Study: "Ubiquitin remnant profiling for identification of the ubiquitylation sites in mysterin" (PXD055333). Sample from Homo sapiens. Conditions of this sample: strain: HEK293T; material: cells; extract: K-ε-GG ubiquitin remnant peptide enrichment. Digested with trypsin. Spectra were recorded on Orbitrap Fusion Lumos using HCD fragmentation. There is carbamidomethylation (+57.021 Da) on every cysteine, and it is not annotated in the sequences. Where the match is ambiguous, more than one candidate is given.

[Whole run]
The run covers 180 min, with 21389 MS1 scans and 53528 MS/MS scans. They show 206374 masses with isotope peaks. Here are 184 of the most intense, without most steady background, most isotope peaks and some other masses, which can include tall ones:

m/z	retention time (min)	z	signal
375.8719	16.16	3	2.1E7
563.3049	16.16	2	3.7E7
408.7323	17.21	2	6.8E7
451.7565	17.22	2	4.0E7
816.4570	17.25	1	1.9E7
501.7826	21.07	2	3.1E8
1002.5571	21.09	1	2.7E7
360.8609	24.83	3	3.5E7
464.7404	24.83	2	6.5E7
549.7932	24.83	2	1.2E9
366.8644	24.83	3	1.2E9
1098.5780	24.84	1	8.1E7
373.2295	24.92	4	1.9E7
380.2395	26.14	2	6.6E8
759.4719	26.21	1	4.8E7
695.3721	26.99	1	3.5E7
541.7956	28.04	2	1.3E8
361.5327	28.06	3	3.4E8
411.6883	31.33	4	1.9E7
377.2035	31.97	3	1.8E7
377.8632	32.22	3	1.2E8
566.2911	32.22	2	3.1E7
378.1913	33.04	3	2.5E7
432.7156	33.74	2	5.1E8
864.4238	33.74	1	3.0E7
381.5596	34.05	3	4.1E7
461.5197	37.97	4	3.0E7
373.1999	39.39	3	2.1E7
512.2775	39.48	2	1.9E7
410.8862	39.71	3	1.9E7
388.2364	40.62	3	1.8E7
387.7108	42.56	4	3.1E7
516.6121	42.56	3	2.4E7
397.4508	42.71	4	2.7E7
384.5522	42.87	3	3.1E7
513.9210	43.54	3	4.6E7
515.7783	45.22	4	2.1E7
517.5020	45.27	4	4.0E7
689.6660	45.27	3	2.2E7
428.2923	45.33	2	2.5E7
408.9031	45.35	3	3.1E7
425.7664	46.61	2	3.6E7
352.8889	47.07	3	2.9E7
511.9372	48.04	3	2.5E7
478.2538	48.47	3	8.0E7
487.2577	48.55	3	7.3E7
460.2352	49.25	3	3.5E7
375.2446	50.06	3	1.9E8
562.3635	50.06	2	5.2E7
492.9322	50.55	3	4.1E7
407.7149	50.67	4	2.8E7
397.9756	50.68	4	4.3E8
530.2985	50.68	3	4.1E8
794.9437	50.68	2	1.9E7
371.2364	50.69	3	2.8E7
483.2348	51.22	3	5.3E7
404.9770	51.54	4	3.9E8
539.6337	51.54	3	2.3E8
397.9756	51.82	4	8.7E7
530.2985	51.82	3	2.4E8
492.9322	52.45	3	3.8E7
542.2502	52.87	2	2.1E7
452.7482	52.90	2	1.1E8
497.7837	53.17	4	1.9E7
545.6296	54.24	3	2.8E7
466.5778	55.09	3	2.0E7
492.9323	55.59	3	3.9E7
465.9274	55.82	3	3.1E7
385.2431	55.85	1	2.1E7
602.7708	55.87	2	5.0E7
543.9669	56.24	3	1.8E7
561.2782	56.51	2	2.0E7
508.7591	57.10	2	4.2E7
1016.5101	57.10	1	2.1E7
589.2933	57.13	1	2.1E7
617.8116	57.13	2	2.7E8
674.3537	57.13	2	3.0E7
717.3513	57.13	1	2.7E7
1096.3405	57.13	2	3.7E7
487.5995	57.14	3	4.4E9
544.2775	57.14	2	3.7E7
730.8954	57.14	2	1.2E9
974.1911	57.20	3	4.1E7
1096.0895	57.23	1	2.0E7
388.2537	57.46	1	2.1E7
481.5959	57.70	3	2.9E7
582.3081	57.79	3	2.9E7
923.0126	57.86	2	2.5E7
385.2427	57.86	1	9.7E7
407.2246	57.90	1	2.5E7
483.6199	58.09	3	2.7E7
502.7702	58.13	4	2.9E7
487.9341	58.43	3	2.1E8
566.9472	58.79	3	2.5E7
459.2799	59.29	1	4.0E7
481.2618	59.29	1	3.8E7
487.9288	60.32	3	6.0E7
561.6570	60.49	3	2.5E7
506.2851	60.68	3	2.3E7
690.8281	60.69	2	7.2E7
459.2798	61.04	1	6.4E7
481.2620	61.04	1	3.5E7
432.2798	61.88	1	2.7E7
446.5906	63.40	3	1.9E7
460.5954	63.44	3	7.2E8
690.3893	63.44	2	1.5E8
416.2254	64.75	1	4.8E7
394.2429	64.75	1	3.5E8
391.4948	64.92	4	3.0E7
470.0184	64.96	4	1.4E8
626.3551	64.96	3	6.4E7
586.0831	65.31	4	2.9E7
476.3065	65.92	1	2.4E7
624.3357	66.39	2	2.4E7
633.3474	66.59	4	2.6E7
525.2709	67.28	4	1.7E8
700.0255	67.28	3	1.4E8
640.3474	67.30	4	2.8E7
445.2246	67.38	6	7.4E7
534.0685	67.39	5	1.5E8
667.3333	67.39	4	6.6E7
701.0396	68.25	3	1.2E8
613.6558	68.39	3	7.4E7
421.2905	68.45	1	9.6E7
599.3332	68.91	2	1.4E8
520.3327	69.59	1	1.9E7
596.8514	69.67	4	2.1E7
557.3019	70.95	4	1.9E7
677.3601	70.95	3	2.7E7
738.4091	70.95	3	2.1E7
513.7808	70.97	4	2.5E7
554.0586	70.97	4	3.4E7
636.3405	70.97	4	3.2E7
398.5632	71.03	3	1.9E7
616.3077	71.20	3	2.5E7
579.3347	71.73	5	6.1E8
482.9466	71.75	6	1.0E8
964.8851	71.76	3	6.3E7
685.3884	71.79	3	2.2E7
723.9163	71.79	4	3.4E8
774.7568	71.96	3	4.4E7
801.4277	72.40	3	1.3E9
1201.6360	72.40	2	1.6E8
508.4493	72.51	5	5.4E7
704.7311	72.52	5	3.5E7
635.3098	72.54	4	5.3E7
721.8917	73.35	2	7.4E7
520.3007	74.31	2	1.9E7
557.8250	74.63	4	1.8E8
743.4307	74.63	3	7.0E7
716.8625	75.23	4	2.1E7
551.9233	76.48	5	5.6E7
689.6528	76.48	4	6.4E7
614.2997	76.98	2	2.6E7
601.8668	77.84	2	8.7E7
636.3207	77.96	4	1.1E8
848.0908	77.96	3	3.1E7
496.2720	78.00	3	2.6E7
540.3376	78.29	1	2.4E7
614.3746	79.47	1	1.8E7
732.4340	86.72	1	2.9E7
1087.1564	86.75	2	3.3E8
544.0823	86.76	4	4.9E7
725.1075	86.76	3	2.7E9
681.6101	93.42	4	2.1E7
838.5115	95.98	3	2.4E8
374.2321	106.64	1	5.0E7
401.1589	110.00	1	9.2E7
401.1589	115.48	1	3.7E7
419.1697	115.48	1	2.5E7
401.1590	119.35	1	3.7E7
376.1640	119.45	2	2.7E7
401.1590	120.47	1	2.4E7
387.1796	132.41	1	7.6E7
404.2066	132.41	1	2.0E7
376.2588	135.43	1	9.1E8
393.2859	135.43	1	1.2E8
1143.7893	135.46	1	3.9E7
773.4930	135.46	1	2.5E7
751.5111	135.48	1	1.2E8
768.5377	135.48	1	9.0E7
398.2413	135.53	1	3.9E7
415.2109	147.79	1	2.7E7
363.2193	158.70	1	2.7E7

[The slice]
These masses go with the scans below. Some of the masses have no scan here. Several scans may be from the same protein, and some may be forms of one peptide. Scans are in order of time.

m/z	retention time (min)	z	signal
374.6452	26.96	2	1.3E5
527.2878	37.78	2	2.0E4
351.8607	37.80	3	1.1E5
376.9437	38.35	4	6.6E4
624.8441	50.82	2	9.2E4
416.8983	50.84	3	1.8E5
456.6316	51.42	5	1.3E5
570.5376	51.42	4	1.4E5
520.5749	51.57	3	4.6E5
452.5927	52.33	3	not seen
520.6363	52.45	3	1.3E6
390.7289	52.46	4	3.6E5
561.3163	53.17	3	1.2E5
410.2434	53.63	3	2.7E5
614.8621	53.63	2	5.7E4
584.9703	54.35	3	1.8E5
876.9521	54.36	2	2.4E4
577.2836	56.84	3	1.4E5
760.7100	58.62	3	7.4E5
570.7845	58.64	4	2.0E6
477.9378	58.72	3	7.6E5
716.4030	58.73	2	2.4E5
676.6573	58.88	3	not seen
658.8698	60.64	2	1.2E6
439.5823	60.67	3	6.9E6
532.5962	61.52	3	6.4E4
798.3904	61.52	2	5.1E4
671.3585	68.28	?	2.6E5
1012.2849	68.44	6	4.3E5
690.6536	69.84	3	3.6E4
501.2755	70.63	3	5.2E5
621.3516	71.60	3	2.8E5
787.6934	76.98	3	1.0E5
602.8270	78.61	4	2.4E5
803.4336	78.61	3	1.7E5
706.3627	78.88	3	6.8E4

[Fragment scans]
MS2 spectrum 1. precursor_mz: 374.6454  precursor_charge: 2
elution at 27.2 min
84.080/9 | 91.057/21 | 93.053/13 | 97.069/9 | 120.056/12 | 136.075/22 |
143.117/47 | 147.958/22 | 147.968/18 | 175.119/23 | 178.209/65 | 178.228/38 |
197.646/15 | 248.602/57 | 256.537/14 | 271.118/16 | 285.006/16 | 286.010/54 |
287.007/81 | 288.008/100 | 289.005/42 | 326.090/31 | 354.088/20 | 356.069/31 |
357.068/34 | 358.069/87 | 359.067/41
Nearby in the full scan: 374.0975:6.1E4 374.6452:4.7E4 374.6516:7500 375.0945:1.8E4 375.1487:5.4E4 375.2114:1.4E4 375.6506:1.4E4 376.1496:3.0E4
Peptide: not identified

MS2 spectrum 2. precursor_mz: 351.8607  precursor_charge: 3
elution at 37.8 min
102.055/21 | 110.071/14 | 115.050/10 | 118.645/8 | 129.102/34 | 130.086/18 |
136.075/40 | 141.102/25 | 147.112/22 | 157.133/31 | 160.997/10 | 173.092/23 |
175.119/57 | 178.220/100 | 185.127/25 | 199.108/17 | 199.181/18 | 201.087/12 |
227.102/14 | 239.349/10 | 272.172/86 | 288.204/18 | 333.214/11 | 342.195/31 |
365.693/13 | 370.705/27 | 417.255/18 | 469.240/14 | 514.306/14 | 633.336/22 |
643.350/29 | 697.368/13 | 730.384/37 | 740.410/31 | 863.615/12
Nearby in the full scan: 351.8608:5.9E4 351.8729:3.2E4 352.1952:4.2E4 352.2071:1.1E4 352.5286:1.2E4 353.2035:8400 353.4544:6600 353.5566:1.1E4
Peptide: LAEPEK(+114.04)PR - 0.99
Marked peaks:
mz,ion
102.055,Imm-E
157.133,a2
175.119,y1
185.127,b2
272.172,y2
370.705,y5^2
469.240,PEK(+114.04) internal
514.306,y3
643.350,y4
740.410,y5

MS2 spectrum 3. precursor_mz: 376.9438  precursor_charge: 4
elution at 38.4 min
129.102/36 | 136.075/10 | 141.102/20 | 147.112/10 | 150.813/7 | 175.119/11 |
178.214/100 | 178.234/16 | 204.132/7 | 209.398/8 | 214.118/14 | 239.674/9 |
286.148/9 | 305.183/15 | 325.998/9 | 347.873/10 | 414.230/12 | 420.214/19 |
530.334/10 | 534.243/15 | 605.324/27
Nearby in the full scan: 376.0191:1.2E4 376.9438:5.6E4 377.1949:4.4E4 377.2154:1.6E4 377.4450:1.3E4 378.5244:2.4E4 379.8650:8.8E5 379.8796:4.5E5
Peptide: none found

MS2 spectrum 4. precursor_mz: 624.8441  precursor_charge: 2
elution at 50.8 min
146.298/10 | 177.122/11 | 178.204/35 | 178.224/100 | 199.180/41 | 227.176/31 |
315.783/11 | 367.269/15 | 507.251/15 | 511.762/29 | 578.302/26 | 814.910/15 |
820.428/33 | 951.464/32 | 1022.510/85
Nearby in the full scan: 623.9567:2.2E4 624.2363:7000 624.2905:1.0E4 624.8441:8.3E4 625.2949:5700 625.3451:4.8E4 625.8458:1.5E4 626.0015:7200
Peptide: ILAMK(+114.04)ASLCK - 0.98
Marked peaks:
mz,ion
199.180,a2
227.176,b2
507.251,y4
511.762,y8^2
578.302,y5
820.428,y6
951.464,y7
1022.510,y8

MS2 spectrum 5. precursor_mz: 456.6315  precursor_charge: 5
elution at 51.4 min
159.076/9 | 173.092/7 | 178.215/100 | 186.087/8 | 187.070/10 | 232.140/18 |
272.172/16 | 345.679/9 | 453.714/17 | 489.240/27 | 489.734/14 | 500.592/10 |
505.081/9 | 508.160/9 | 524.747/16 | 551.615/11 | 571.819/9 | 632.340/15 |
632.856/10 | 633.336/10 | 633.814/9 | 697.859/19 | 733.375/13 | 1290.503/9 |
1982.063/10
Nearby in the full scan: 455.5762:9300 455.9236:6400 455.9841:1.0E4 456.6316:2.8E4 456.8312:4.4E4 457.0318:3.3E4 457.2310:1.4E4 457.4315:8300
Peptide: ANATAK(+114.04)ATVAAFAASEGHSHPR - 0.90
Marked peaks:
mz,ion
186.087,b2
272.172,y2
345.679,y6^2
453.714,y8^2
489.240,y9^2
524.747,y10^2
633.814,y12^2

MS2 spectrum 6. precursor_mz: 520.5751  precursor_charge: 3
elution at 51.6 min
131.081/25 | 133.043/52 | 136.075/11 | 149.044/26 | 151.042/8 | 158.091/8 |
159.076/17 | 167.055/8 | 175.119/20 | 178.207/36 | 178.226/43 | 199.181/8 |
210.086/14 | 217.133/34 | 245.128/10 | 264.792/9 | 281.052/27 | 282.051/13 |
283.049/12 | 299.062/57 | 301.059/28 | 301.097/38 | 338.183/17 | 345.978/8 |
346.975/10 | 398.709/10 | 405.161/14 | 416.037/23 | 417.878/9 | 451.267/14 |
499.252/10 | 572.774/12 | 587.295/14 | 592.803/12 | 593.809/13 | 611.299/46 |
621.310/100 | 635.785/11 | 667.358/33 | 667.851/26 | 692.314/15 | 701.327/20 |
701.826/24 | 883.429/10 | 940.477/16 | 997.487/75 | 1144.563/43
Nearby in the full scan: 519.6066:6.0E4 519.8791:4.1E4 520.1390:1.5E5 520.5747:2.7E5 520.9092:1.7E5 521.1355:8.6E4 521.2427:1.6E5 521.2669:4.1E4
Peptide: GTCPFGSK(+114.04)CLYR - 0.99
Marked peaks:
mz,ion
131.081,a2
133.043,Imm-C(cam)
136.075,Imm-Y
158.091,y1-NH3
159.076,b2
175.119,y1
217.133,PF-CO internal
245.128,PF internal
301.097,b3-H2O
338.183,y2
405.161,CPF internal
451.267,y3
499.252,y7^2
572.774,y8^2
611.299,y4
621.310,y9^2
692.314,y10-H2O^2
701.327,y10^2
701.826,y10^2 13C
940.477,y6
997.487,y7
1144.563,y8

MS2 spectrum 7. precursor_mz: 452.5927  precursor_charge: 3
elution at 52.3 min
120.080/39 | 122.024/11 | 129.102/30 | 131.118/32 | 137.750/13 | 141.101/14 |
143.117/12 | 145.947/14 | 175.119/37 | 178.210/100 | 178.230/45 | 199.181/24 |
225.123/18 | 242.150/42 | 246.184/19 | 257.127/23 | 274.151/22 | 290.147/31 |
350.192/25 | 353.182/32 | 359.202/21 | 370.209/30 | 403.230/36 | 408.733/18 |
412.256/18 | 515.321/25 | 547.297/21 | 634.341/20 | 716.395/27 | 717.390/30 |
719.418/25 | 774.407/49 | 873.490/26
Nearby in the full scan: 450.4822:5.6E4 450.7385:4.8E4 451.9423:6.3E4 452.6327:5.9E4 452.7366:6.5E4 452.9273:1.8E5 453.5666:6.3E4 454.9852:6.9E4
Peptide: LQQLVEK(+114.04)IDR - 0.99
Marked peaks:
mz,ion
175.119,y1
225.123,b2-NH3
242.150,b2
290.147,y2
353.182,b3-NH3
370.209,b3
403.230,y3
774.407,y5

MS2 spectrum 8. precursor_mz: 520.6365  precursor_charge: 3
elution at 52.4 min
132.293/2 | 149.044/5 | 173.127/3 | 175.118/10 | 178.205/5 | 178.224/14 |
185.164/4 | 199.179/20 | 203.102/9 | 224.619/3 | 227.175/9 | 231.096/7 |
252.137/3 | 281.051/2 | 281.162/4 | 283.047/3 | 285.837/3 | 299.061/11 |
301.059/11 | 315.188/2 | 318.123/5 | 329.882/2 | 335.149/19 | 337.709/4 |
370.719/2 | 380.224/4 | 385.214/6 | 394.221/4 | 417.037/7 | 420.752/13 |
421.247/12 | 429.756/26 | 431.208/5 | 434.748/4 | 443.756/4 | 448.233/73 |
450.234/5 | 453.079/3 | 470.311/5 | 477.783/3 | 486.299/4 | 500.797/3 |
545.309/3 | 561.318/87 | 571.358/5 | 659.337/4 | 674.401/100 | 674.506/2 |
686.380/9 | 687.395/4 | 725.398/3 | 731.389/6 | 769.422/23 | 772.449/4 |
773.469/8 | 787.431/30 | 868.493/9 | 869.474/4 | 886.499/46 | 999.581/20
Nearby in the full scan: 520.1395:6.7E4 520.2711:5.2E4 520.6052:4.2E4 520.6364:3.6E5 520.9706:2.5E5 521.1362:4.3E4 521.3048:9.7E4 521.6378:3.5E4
Peptide: KVK(+114.04)TDTVLILCR - 0.70; K(+114.04)VKTDTVLILCR - 0.25
The peaks do not settle the modification site.
Marked peaks, taking the likeliest candidate:
mz,ion
175.118,y1
199.179,LI-CO internal
224.619,y3^2
227.175,LI internal
281.162,y4^2
318.123,y2-NH3
335.149,y2
337.709,y5^2
385.214,b6-H2O^2
394.221,b6^2
431.208,y3-NH3
434.748,b7-H2O^2
443.756,b7^2
448.233,y3
470.311,b3
561.318,y4
571.358,b4
674.401,y5
686.380,b5
769.422,b6-H2O
773.469,y6
787.431,b6
868.493,b7-H2O
869.474,b7-NH3
886.499,b7
999.581,b8

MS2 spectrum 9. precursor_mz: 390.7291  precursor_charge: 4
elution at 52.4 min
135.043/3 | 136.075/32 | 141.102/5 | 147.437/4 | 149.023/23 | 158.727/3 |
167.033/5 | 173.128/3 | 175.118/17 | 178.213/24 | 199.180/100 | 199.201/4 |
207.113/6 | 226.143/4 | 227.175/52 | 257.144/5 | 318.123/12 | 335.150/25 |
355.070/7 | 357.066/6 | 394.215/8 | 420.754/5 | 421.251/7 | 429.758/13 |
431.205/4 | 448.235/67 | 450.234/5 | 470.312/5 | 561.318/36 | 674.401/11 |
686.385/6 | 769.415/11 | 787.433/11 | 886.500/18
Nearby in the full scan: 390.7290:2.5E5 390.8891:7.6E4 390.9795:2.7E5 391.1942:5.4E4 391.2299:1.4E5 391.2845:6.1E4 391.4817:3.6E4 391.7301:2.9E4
Peptide: KVK(+114.04)TDTVLILCR - 0.70; K(+114.04)VKTDTVLILCR - 0.25
The peaks do not settle the modification site.
Marked peaks, taking the likeliest candidate:
mz,ion
175.118,y1
199.180,LI-CO internal
227.175,LI internal
318.123,y2-NH3
335.150,y2
394.215,b6^2
431.205,y3-NH3
448.235,y3
470.312,b3
561.318,y4
674.401,y5
686.385,b5
769.415,b6-H2O
787.433,b6
886.500,b7

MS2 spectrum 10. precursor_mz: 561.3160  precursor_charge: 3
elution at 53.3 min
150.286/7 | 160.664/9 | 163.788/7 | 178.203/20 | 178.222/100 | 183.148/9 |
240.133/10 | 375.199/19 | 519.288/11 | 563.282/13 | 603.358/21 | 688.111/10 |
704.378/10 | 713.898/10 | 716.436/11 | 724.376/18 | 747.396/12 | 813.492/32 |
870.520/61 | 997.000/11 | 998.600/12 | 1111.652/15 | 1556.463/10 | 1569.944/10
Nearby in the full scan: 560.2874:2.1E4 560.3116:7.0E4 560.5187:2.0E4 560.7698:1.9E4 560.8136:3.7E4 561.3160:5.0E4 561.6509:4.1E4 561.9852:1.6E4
Peptide: GTVQGQLQGPISK(+114.04)VR - 0.90
Marked peaks:
mz,ion
240.133,b3-H2O
603.358,y4
704.378,y12-NH3^2
716.436,y5
813.492,y6
870.520,y7
1111.652,y9

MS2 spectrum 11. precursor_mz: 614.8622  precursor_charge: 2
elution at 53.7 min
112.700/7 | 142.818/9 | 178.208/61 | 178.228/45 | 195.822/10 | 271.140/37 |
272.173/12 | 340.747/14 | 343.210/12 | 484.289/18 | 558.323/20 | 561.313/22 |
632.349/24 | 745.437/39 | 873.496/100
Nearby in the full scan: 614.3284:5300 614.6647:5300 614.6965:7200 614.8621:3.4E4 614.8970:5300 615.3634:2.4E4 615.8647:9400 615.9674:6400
Peptide: IK(+114.04)QLAAFAPR - 0.99
Marked peaks:
mz,ion
272.173,y2
343.210,y3
484.289,b3
558.323,y9^2
561.313,y5
632.349,y6
745.437,y7
873.496,y8

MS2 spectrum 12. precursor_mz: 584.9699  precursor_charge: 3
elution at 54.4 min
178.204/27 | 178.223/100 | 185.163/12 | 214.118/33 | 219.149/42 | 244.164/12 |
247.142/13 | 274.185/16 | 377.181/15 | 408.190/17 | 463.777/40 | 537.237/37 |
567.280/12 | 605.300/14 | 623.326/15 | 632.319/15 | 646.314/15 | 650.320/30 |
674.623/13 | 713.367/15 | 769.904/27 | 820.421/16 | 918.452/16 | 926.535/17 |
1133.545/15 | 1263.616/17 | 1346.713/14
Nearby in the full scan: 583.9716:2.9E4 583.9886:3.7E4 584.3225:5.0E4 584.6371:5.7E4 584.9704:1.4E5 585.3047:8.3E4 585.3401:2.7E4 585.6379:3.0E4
Peptide: VNYIGTK(+114.04)NVIETCK - 0.90
Marked peaks:
mz,ion
214.118,b2
377.181,b3
408.190,y3
537.237,y4
632.319,y10^2
650.320,y5

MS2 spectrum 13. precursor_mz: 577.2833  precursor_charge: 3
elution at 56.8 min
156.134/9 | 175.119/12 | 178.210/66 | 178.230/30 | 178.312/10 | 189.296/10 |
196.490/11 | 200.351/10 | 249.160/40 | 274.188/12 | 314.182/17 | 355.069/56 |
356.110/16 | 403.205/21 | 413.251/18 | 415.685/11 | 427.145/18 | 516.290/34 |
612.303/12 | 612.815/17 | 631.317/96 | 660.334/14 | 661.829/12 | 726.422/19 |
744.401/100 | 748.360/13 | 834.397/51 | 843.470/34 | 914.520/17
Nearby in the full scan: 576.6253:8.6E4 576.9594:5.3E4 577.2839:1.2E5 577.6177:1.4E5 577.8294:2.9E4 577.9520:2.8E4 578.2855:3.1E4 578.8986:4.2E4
Peptide: EEDAEK(+114.04)AVIDLNNR - 0.99
Marked peaks:
mz,ion
175.119,y1
314.182,K(+114.04)A internal
356.110,b3-H2O
403.205,y3
413.251,K(+114.04)AV internal
427.145,b4-H2O
516.290,y4
631.317,y5
744.401,y6
843.470,y7

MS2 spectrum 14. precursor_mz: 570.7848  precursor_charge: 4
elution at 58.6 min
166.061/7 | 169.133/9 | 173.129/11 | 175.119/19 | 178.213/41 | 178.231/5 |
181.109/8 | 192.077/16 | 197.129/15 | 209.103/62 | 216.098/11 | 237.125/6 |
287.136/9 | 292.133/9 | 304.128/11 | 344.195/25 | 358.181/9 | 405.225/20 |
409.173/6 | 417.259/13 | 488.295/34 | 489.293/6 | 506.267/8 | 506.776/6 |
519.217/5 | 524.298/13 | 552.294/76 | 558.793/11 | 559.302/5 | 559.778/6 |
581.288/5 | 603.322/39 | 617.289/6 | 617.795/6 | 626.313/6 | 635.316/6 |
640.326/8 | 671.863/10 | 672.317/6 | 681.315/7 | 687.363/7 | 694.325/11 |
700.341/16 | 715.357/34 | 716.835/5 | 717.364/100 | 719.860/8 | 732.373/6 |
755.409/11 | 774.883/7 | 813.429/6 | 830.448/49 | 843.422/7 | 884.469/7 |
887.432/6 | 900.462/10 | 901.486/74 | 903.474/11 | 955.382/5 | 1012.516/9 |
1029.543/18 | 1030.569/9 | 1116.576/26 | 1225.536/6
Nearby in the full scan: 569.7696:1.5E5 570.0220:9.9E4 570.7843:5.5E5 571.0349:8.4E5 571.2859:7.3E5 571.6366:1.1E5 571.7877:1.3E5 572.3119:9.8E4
Peptide: AHPVFYQGTYSQALNDAK(+114.04)R - 0.99
Marked peaks:
mz,ion
169.133,PV-CO internal
175.119,y1
181.109,a2
197.129,PV internal
209.103,b2
216.098,SQ internal
287.136,QGT internal
344.195,PVF internal
358.181,b6^2
405.225,b4
409.173,GTYS internal
417.259,y2
488.295,y3
506.267,y8-H2O^2
524.298,a5
552.294,b5
558.793,y9^2
603.322,y4
617.289,b11-H2O^2
617.795,b11-H2O^2 13C
635.316,PVFYQ internal
640.326,y10^2
681.315,b12-H2O^2
687.363,a6
700.341,y5-NH3
715.357,b6
716.835,b13-H2O^2
717.364,y5
774.883,y13-NH3^2
813.429,y6-NH3
830.448,y6
843.422,b7
884.469,y7-NH3
901.486,y7
1012.516,y8-NH3
1029.543,y8
1116.576,y9

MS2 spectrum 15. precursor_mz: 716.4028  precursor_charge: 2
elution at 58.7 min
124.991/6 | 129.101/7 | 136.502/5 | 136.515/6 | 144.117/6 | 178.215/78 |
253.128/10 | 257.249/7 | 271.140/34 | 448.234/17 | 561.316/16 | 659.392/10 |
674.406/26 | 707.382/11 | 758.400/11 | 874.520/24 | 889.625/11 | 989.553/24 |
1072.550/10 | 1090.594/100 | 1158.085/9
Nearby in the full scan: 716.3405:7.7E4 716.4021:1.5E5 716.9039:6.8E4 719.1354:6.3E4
Peptide: VK(+114.04)TDTVLILCR - 0.99
Marked peaks:
mz,ion
448.234,y3
561.316,y4
674.406,y5
758.400,b6
874.520,y7
989.553,y8
1090.594,y9

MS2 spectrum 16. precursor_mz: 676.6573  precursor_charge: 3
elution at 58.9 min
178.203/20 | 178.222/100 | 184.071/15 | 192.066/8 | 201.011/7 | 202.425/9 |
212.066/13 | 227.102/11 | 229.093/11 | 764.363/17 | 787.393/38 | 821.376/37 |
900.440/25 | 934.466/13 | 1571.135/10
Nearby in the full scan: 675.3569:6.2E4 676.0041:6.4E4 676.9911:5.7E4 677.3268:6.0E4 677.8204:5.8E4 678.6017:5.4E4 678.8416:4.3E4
Peptide: NNPEPWNK(+114.04)LGPNDQYK - 0.90
Marked peaks:
mz,ion
212.066,b2-NH3
227.102,PE internal
229.093,b2
764.363,y6
787.393,y12^2
821.376,y7
900.440,y14^2
934.466,y8

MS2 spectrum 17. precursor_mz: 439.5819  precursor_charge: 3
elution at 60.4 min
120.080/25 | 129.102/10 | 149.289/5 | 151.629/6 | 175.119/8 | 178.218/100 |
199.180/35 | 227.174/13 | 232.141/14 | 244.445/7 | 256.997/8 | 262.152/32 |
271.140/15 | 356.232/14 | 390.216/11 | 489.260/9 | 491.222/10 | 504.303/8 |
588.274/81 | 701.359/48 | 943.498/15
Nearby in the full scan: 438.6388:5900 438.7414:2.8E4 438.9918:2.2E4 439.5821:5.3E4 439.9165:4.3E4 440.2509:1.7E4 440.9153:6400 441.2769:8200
Peptide: IIFK(+114.04)LPNDSR - 0.99
Marked peaks:
mz,ion
120.080,Imm-F
175.119,y1
199.180,a2
227.174,b2
262.152,y2
356.232,b3-H2O
390.216,FK(+114.04) internal
491.222,y4
588.274,y5
701.359,y6
943.498,y7

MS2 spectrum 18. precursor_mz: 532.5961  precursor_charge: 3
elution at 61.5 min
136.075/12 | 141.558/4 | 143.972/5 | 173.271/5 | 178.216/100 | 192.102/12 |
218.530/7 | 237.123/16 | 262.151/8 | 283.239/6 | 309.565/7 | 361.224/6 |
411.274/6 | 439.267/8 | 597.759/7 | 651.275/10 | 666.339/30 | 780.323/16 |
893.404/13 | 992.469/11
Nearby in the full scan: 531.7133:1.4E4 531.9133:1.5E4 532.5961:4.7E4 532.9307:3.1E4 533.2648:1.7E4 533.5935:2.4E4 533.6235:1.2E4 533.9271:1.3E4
Peptide: YTPK(+114.04)VLEEMESR - 0.99
Marked peaks:
mz,ion
136.075,Imm-Y
237.123,a2
262.151,y2
439.267,PK(+114.04)V internal
651.275,y5
666.339,y10^2
780.323,y6
893.404,y7
992.469,y8

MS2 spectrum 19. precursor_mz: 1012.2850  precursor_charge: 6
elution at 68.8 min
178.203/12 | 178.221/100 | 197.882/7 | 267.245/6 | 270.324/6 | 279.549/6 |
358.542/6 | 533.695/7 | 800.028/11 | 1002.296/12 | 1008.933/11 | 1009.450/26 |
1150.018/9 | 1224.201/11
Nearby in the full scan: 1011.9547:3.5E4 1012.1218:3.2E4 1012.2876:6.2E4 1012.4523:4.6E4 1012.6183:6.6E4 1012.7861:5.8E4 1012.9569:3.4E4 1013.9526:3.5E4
Peptide: unidentified

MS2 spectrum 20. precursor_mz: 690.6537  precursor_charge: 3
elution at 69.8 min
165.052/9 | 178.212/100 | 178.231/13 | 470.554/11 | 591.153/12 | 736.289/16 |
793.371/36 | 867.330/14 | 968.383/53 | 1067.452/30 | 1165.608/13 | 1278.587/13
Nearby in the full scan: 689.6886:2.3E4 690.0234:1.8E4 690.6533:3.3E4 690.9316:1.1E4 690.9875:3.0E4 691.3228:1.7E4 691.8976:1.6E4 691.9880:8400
Peptide: K(+114.04)AMGYQPLVTMDDAMER - 0.90
Marked peaks:
mz,ion
736.289,y6
793.371,b6
867.330,y7
968.383,y8
1067.452,y9

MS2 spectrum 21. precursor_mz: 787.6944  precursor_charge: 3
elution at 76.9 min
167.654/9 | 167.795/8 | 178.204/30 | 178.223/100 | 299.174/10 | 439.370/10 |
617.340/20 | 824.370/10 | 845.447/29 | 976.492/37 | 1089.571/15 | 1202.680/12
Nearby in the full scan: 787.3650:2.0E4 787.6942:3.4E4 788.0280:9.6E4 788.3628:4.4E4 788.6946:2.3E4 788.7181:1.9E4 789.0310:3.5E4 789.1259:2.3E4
Peptide: YTSEDNASFQEIMEVAK(+114.04)ER - 0.60
Marked peaks:
mz,ion
617.340,y4
845.447,y6
976.492,y7
1089.571,y8

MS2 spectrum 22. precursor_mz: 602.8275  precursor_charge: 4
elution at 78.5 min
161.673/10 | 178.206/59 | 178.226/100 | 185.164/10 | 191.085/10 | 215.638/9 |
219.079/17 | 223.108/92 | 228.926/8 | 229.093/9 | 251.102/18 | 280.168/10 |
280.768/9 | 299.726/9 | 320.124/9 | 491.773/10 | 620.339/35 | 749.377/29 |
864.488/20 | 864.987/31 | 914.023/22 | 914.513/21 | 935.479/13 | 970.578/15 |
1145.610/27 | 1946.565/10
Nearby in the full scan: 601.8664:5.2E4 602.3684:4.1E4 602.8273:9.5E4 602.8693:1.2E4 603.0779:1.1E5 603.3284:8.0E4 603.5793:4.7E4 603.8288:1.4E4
Peptide: SYSMIVNNLLKPISVEGSSK(+114.04)K - 0.90
Marked peaks:
mz,ion
191.085,SM-CO internal
219.079,SM internal
223.108,a2
229.093,NN internal
251.102,b2
320.124,b3-H2O
620.339,y5
749.377,y6
864.488,y15^2
864.987,y15^2 13C
914.023,y16^2
935.479,y8
970.578,y17^2
1145.610,y10

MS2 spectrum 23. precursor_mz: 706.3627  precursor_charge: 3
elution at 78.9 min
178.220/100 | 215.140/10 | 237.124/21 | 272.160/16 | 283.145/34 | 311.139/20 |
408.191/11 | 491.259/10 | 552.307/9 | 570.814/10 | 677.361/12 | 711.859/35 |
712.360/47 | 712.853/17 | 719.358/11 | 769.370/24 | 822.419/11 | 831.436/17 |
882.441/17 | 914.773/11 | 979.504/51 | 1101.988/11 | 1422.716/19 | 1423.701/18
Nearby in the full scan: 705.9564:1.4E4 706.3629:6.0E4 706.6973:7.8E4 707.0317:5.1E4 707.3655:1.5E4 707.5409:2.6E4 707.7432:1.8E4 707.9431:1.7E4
Peptide: YFTLGLPTGSTPLGCYK(+114.04)K - 0.90
Marked peaks:
mz,ion
215.140,TL internal
272.160,TLG internal
283.145,a2
311.139,b2
552.307,y3
677.361,b6-H2O
711.859,y12^2
712.360,y12^2 13C
769.370,y5
882.441,y6
979.504,y7
1422.716,y12

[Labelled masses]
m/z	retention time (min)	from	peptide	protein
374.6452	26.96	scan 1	unlabelled	-
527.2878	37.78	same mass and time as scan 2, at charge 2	LAEPEK(+114.04)PR	MKRN2
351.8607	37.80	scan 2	LAEPEK(+114.04)PR	MKRN2
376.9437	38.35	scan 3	unlabelled	-
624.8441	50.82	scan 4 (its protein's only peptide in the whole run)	ILAMK(+114.04)ASLCK	MED16 (rests on one peptide)
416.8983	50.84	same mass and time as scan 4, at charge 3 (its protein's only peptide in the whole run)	ILAMK(+114.04)ASLCK	MED16 (rests on one peptide)
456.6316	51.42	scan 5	ANATAK(+114.04)ATVAAFAASEGHSHPR	LIN7C
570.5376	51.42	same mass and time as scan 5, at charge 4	ANATAK(+114.04)ATVAAFAASEGHSHPR	LIN7C
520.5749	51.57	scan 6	GTCPFGSK(+114.04)CLYR	MKRN2
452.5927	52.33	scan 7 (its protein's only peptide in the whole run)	LQQLVEK(+114.04)IDR	SALL2 (rests on one peptide)
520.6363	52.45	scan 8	KVK(+114.04)TDTVLILCR (site uncertain)	CACYBP
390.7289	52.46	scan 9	KVK(+114.04)TDTVLILCR (site uncertain)	CACYBP
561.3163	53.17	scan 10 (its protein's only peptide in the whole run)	GTVQGQLQGPISK(+114.04)VR	ACYP1 (rests on one peptide)
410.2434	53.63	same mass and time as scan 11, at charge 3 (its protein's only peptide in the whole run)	IK(+114.04)QLAAFAPR	TMEM201 (rests on one peptide)
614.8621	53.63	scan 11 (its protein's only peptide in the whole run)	IK(+114.04)QLAAFAPR	TMEM201 (rests on one peptide)
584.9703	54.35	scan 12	VNYIGTK(+114.04)NVIETCK	NSDHL
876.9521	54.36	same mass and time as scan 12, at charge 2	VNYIGTK(+114.04)NVIETCK	NSDHL
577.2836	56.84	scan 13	EEDAEK(+114.04)AVIDLNNR	U2AF1
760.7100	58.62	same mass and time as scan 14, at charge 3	AHPVFYQGTYSQALNDAK(+114.04)R	FAF2
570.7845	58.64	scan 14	AHPVFYQGTYSQALNDAK(+114.04)R	FAF2
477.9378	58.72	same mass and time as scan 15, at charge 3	VK(+114.04)TDTVLILCR	CACYBP
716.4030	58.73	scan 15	VK(+114.04)TDTVLILCR	CACYBP
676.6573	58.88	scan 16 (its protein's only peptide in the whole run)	NNPEPWNK(+114.04)LGPNDQYK	NDUFA4 (rests on one peptide)
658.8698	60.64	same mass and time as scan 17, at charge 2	IIFK(+114.04)LPNDSR	FAF2
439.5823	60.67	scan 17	IIFK(+114.04)LPNDSR	FAF2
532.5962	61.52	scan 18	YTPK(+114.04)VLEEMESR	LIN7C
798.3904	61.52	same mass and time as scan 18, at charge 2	YTPK(+114.04)VLEEMESR	LIN7C
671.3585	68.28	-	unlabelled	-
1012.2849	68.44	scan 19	unlabelled	-
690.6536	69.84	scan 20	K(+114.04)AMGYQPLVTMDDAMER	NSDHL
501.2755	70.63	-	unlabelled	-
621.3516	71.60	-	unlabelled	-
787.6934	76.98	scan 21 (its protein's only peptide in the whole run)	YTSEDNASFQEIMEVAK(+114.04)ER (uncertain)	ESS2, if the peptide is right (rests on one peptide)
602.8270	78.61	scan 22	SYSMIVNNLLKPISVEGSSK(+114.04)K	CACYBP
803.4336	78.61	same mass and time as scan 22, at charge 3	SYSMIVNNLLKPISVEGSSK(+114.04)K	CACYBP
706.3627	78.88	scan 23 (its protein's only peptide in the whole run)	YFTLGLPTGSTPLGCYK(+114.04)K	GNPDA1 (or a close relative) (rests on one peptide)

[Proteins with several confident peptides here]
- Scans 2 and 6: 2 peptides of E3 ubiquitin-protein ligase makorin-2 (MKRN2, Q9H000). These scans cover residues 335-346 and 354-361 of its 416 residues.
- Scans 5 and 18: 2 peptides of Protein lin-7 homolog C (LIN7C, Q9NUP9). These scans cover residues 71-92 and 173-184 of its 197 residues.
- Scans 8, 9, 15 and 22: 3 peptides of Calcyclin-binding protein (CACYBP, Q9HB71). These scans cover residues 124-155 of its 228 residues.
- Scans 12 and 20: 2 peptides of Sterol-4-alpha-carboxylate 3-dehydrogenase, decarboxylating (NSDHL, Q15738). These scans cover residues 120-133 and 345-361 of its 373 residues.
- Scans 14 and 17: 2 peptides of FAS-associated factor 2 (FAF2, Q96CS3). These scans cover residues 150-168 and 364-373 of its 445 residues.